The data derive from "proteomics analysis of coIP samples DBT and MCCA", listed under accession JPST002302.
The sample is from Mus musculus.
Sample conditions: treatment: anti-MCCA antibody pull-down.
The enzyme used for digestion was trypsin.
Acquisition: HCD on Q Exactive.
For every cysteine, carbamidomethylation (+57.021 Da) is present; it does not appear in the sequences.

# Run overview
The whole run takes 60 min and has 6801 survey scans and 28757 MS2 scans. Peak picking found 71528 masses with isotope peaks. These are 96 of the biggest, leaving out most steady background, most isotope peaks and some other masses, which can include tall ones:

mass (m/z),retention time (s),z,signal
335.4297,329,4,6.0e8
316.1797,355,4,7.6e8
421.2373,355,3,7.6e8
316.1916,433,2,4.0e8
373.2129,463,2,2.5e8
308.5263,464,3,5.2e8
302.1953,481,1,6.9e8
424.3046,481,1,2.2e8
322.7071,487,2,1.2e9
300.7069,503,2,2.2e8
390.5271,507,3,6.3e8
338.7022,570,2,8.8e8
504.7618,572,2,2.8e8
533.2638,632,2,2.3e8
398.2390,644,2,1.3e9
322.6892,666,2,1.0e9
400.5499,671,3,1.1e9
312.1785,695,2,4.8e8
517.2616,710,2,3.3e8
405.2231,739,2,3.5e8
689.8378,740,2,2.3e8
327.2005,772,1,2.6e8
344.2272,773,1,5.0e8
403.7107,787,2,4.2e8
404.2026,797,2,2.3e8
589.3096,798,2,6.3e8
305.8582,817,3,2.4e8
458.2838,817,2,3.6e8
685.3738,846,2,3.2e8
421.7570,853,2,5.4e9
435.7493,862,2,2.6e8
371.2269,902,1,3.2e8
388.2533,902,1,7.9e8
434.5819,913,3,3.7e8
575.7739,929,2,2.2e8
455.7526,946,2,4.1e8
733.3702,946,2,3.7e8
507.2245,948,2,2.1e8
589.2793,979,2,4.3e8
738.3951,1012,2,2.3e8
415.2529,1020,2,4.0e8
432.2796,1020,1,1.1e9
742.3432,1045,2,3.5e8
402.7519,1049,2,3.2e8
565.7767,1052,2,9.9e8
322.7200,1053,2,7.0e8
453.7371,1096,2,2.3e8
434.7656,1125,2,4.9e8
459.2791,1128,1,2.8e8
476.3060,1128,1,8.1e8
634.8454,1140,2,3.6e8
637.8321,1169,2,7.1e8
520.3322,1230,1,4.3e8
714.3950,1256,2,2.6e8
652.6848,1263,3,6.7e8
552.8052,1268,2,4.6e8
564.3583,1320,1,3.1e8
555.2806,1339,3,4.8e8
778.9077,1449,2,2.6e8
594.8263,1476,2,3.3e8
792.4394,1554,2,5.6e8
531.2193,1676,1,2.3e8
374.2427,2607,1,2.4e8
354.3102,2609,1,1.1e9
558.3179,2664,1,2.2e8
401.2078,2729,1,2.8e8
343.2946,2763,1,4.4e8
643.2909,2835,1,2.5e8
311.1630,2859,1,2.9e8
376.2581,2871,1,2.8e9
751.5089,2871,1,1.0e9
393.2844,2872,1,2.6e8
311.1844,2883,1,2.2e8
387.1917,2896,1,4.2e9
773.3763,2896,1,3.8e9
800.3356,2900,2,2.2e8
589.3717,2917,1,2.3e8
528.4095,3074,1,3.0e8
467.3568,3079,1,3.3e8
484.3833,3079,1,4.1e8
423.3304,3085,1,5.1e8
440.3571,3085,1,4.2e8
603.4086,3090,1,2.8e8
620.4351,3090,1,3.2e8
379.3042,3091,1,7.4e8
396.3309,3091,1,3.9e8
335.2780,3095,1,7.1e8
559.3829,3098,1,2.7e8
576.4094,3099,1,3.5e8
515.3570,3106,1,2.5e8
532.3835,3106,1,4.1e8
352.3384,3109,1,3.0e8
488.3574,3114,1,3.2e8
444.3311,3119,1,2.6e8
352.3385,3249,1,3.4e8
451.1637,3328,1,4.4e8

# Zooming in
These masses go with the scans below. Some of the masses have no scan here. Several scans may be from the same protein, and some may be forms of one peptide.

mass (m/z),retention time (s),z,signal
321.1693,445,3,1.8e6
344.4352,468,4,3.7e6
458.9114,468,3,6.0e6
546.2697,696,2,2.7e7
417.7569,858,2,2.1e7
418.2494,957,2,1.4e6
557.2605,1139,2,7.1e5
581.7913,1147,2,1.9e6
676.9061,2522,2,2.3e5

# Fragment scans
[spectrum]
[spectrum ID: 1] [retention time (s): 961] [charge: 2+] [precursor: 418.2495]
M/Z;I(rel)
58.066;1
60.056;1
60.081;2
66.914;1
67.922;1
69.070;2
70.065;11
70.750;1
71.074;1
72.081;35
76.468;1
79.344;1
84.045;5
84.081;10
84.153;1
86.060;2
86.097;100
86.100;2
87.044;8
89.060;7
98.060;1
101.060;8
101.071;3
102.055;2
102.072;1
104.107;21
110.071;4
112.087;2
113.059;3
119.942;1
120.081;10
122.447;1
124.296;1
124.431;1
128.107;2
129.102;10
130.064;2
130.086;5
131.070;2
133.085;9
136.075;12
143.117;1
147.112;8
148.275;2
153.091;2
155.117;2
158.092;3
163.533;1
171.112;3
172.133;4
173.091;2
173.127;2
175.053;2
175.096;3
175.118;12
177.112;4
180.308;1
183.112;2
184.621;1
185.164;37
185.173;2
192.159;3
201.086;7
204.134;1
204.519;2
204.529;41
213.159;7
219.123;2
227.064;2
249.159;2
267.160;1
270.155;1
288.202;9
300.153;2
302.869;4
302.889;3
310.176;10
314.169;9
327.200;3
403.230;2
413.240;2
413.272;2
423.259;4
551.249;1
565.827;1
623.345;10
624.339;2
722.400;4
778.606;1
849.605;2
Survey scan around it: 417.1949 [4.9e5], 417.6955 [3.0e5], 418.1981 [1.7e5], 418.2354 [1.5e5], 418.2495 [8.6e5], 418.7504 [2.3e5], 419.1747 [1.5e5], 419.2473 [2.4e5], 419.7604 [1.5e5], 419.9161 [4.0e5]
Labelled peaks: {"immonium L/I": 86.097, "a2+": 185.164, "immonium V": 72.081, "immonium Y": 136.075, "immonium K-NH3": 84.081, "y5+": 623.345, "y1-H2O+": 129.102, "y2+": 310.176, "int. AQ[+0.9840]L": 314.169, "y1+": 147.112, "int. AQ[+0.9840]": 201.086, "b2+": 213.159, "y1-NH3+": 130.086, "y3+": 423.259, "y6+": 722.400, "int. VA": 171.112, "int. AQ[+0.9840]-CO": 173.091, "int. VAQ[+0.9840]": 300.153, "b4+": 413.240, "int. VA-CO": 143.117}
Best match: LVAQ[+0.9840]LYK (prob. 50%)
From: Citrate synthase, mitochondrial (Cs, Q9CZU6), if the peptide is right

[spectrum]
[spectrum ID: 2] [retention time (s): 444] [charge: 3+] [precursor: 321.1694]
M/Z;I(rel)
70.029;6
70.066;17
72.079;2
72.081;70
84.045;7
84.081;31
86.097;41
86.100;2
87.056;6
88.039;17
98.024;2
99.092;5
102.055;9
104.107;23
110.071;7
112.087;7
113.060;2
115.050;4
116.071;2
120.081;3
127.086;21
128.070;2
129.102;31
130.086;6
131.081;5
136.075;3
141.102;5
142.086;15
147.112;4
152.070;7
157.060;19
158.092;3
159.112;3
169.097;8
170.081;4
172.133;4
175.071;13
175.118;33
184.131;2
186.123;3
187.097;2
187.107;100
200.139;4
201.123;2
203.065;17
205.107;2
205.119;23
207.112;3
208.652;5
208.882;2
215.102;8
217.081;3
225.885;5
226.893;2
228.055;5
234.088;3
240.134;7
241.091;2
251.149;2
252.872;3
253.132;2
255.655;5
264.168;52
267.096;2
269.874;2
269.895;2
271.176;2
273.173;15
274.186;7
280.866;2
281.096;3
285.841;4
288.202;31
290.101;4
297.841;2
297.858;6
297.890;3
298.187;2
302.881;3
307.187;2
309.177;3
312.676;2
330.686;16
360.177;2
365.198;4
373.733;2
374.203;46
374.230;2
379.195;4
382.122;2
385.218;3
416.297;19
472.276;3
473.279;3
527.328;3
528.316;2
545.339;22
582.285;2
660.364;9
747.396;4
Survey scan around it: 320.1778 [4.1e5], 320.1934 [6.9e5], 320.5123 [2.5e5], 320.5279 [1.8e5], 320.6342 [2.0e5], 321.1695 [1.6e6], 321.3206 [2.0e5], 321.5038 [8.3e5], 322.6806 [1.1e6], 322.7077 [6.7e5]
Labelled peaks: {"a2+": 187.107, "immonium V": 72.081, "y4-H2O++": 264.168, "y6++": 374.203, "immonium L/I": 86.097, "y1+": 175.118, "y2+": 288.202, "immonium K-NH3": 84.081, "y4+": 545.339, "y3+": 416.297, "a1+": 88.039, "int. SD": 203.065, "y5++": 330.686, "y4++": 273.173, "int. SD-CO": 175.071, "immonium E": 102.055, "y5+": 660.364, "b2+": 215.102, "immonium R-NH3": 112.087, "immonium E-H2O": 84.045, "y3++": 208.652, "y6-H2O++": 365.198, "y3-NH3++": 200.139, "y6+": 747.396, "y4-H2O+": 527.328, "y1-NH3+": 158.092, "y2-NH3+": 271.176, "y4-NH3+": 528.316}
Best match: DVSDEKLR (prob. 99%)
From: Citrate synthase, mitochondrial (Cs, Q9CZU6)

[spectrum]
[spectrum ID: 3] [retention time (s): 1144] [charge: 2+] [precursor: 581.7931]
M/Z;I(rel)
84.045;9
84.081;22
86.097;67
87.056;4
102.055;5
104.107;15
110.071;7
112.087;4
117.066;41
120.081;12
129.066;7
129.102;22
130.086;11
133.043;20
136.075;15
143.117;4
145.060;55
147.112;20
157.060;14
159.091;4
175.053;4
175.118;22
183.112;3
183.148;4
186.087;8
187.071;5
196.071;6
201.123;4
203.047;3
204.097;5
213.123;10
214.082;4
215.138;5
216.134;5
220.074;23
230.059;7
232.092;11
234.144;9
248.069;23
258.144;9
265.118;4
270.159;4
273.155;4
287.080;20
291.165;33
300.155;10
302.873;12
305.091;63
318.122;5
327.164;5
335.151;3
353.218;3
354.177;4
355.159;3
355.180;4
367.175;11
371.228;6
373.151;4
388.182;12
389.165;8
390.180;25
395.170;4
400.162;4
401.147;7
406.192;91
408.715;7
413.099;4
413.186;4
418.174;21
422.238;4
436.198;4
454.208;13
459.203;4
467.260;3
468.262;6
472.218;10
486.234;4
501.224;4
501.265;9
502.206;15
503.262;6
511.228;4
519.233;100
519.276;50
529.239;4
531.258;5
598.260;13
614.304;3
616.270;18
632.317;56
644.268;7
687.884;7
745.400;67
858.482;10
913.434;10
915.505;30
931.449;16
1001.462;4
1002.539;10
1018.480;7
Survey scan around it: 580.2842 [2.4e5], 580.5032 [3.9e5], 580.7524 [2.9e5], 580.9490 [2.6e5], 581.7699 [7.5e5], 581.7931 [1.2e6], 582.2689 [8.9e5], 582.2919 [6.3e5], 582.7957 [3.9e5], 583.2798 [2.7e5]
Labelled peaks: {"y4+": 519.233, "immonium L/I": 86.097, "y6+": 745.400, "y5+": 632.317, "a3+": 390.180, "y1-H2O+": 129.102, "immonium K-NH3": 84.081, "b3+": 418.174, "y1+": 147.112, "a1+": 133.043, "y4-NH3+": 502.206, "y1-NH3+": 130.086, "y8+": 1002.539, "y2-H2O+": 258.144, "immonium E-H2O": 84.045, "b3-NH3+": 401.147, "int. KQ[+0.9840]L": 371.228, "a4+": 503.262, "b4+": 531.258, "immonium E": 102.055, "b3-H2O+": 400.162, "y4-H2O+": 501.224, "y5-H2O+": 614.304}
Best match: CKQ[+0.9840]LLQDEK (prob. 25%)
From: Tax1-binding protein 1 homolog (Tax1bp1, Q3UKC1), if the peptide is right

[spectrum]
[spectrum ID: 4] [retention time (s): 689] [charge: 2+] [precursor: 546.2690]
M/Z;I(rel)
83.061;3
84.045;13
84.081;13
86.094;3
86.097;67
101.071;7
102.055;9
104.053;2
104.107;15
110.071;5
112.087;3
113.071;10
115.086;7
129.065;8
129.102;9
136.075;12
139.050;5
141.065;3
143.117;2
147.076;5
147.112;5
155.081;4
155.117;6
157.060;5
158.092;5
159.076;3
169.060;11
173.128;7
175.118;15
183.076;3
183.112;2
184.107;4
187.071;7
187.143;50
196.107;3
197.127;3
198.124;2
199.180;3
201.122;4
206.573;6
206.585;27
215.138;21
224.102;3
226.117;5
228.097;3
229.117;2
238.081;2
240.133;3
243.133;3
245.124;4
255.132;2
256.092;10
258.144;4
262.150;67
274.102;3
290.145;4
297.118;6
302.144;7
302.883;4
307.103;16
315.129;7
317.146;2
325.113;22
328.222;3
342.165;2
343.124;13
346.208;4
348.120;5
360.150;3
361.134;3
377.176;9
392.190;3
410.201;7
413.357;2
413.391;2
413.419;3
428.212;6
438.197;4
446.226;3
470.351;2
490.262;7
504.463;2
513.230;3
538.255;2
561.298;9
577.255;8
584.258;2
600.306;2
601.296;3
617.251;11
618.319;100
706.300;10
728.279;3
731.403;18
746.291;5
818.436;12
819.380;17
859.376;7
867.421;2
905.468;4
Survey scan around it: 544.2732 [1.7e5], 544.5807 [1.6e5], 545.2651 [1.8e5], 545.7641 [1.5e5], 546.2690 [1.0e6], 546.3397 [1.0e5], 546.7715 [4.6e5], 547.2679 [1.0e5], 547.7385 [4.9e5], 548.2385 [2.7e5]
Labelled peaks: {"y6+": 618.319, "immonium L/I": 86.097, "y2+": 262.150, "y7+": 731.403, "y1+": 175.118, "b4-H2O+": 343.124, "immonium E-H2O": 84.045, "y8+": 818.436, "b2-H2O+": 169.060, "b3-H2O+": 256.092, "a1+": 102.055, "y5+": 561.298, "y3+": 377.176, "int. GA": 129.065, "y4+": 490.262, "int. GA-CO": 101.071, "int. SI-CO": 173.128, "b2+": 187.071, "y1-NH3+": 158.092, "int. SI": 201.122, "int. SIG": 258.144, "y9+": 905.468, "y2-NH3+": 245.124, "y3-NH3+": 360.150, "b4+": 361.134, "b3+": 274.102, "y6-NH3+": 601.296, "a2+": 159.076, "b6-H2O+": 513.230, "immonium R-NH3": 112.087, "int. SIG-H2O": 240.133, "y6-H2O+": 600.306, "int. ID": 229.117, "int. SI-H2O": 183.112}
Best match: EGSSIGAIDSR (prob. 99%)
From: Citrate synthase, mitochondrial (Cs, Q9CZU6)

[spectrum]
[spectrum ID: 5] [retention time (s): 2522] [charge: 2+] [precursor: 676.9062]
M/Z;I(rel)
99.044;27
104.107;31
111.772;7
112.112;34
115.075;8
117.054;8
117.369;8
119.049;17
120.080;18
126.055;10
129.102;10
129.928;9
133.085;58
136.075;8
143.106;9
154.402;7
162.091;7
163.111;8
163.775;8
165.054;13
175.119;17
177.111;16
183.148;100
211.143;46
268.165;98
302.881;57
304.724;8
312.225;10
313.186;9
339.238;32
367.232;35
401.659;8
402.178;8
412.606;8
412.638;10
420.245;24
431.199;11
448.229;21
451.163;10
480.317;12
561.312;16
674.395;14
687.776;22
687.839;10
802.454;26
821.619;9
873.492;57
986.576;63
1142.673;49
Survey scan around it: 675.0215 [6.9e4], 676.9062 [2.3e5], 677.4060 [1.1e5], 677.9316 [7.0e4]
Labelled peaks: {"a2+": 183.148, "b3+": 268.165, "y8+": 986.576, "y7+": 873.492, "y10+": 1142.673, "b2+": 211.143, "b4+": 367.232, "a4+": 339.238, "y6+": 802.454, "y3+": 448.229, "y1+": 175.119, "y4+": 561.312, "y5+": 674.395, "b5+": 480.317, "y3-NH3+": 431.199, "int. LAQ": 313.186}
Best match: [+26.0157]-ALGVLAQLIWSR (prob. 85%)
From: Citrate synthase, mitochondrial (Cs, Q9CZU6)

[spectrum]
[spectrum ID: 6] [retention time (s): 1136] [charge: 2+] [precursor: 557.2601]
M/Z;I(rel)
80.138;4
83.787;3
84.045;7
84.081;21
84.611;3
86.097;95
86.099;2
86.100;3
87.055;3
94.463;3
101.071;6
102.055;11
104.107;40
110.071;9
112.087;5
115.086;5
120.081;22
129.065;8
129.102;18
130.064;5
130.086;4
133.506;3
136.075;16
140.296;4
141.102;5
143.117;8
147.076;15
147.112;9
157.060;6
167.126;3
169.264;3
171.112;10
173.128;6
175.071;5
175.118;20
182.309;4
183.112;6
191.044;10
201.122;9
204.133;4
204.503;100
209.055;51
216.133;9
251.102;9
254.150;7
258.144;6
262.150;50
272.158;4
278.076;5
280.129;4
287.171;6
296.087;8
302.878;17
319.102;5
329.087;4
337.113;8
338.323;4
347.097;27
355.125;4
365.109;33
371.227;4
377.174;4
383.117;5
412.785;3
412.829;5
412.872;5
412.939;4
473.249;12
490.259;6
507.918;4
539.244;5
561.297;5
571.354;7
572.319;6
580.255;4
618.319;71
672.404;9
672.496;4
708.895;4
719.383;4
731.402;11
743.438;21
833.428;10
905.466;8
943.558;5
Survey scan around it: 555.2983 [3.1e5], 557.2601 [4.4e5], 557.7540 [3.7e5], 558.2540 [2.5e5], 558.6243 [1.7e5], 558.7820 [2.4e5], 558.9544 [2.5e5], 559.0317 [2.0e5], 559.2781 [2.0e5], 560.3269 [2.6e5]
Against scan 4, this peptide measures about 21.98 Da heavier. Shared peaks include that scan's y1+, y2+, y3+, y4+, y5+, y6+, y7+ and y9+. Shifted by that mass: that scan's b2+ to 209.055, b3+ to 296.087, b4+ to 383.117.
Labelled peaks: {"immonium L/I": 86.097, "y6+": 618.319, "b2+": 209.055, "y2+": 262.150, "b4-H2O+": 365.109, "y1+": 175.118, "y7+": 731.402, "b2-H2O+": 191.044, "y9+": 905.466, "b3+": 296.087, "y4+": 490.259, "int. SIG": 258.144, "b3-H2O+": 278.076, "y5+": 561.297, "b4+": 383.117, "immonium R-NH3": 112.087, "y3+": 377.174}
Best match: EGSSIGAIDSR + a sodium ion in place of a proton (+21.982 Da) (site open) (prob. 90%)
From: Citrate synthase, mitochondrial (Cs, Q9CZU6)

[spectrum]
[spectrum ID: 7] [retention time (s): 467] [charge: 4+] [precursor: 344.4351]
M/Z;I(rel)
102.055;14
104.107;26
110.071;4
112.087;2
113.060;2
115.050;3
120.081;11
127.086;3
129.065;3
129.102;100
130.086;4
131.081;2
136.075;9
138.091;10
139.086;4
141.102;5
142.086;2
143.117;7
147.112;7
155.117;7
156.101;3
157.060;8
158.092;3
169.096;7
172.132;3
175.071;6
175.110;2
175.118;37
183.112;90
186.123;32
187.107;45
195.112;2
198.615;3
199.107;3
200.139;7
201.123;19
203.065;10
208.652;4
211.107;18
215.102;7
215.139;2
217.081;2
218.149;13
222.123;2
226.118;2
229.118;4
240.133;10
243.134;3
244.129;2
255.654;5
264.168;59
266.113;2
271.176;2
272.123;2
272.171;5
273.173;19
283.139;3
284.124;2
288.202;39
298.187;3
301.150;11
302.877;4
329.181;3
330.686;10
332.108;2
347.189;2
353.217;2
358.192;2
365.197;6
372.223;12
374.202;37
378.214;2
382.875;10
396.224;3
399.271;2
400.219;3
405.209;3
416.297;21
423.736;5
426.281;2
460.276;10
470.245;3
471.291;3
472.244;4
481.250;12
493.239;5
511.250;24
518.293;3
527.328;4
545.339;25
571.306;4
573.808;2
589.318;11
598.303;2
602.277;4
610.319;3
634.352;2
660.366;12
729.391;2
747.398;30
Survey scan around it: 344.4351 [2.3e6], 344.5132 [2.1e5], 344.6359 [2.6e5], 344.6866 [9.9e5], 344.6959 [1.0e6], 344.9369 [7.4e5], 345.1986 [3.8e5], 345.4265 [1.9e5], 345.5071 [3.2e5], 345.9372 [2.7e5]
Compared with scan 2, this peptide measures about 413.22 Da heavier. Recurring here: that scan's y3+, y3++, y4+, y4++, y5+, y5++, y6+ and y6++.
Labelled peaks: {"y4-H2O++": 264.168, "int. VS": 187.107, "y2+": 288.202, "y1+": 175.118, "y6++": 374.202, "int. GK": 186.123, "y6+": 747.398, "y4+": 545.339, "b5-H2O+": 511.250, "y3+": 416.297, "y4++": 273.173, "a2+": 201.123, "b2-H2O+": 211.107, "a1+": 102.055, "y5+": 660.366, "y8++": 481.250, "int. GKD": 301.150, "y5++": 330.686, "int. SD": 203.065, "y10+++": 382.875, "int. DV": 215.102, "y3-NH3++": 200.139, "int. VS-H2O": 169.096, "int. SD-CO": 175.071, "y6-H2O++": 365.197, "y7++": 423.736, "y3++": 208.652, "y4-H2O+": 527.328, "y8-H2O++": 472.244, "b2+": 229.118, "int. VGKD": 400.219, "b6-H2O+": 610.319, "b4-H2O++": 198.615, "y1-NH3+": 158.092, "b4-NH3++": 199.107, "b4-H2O+": 396.224, "y10++": 573.808, "immonium R-NH3": 112.087, "int. KD": 244.129, "y6-H2O+": 729.391, "y2-NH3+": 271.176, "y3-NH3+": 399.271, "int. SDE": 332.108}
Best match: EVGKDVSDEKLR (prob. 99%)
From: Citrate synthase, mitochondrial (Cs, Q9CZU6)

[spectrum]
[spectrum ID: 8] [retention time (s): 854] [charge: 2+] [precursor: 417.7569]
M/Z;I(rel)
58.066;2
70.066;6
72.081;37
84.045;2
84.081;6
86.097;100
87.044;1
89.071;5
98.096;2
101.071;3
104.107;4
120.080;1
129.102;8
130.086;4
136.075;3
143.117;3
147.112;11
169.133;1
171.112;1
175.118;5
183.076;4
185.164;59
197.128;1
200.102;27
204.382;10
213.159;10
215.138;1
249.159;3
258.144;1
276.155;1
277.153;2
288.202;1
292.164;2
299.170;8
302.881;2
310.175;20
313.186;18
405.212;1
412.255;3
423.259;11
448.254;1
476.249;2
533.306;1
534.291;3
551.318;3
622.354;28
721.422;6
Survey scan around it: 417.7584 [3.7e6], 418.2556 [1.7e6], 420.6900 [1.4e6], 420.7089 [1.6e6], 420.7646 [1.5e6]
Labelled peaks: {"immonium L/I": 86.097, "a2+": 185.164, "immonium V": 72.081, "y5+": 622.354, "int. AQ": 200.102, "y2+": 310.175, "int. AQL": 313.186, "y1+": 147.112, "y3+": 423.259, "b2+": 213.159, "y1-H2O+": 129.102, "int. VAQ": 299.170, "immonium K-NH3": 84.081, "y6+": 721.422, "y1-NH3+": 130.086, "immonium Y": 136.075, "y4-NH3+": 534.291, "y4+": 551.318, "immonium Q": 101.071, "int. LY-CO": 249.159, "b4+": 412.255, "int. VA-CO": 143.117, "y2-H2O+": 292.164, "immonium Q-NH3": 84.045, "int. AQLY": 476.249, "int. LY": 277.153, "int. VA": 171.112, "y4-H2O+": 533.306, "int. QLY": 405.212}
Best match: LVAQLYK (prob. 99%)
From: Citrate synthase, mitochondrial (Cs, Q9CZU6)

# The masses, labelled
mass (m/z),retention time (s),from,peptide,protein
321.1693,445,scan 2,DVSDEKLR,Cs
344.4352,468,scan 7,EVGKDVSDEKLR,Cs
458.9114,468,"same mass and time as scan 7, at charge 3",EVGKDVSDEKLR,Cs
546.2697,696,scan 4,EGSSIGAIDSR,Cs
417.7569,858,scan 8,LVAQLYK,Cs
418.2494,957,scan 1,LVAQ[+0.9840]LYK (only a guess),"Cs, if the peptide is right"
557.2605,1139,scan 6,EGSSIGAIDSR with a sodium ion in place of a proton (+21.982 Da) (unlocalised),Cs
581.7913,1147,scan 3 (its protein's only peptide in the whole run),CKQ[+0.9840]LLQDEK (only a guess),"Tax1bp1, if the peptide is right (rests on one peptide)"
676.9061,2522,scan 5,[+26.0157]-ALGVLAQLIWSR,Cs

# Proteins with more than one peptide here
- Scans 2, 4, 5, 6, 7 and 8: 5 peptides of Citrate synthase, mitochondrial (Cs, Q9CZU6). These scans cover residues 223-233, 318-329, 376-382 and 429-440 of its 464 residues. Scan 1 may belong here too.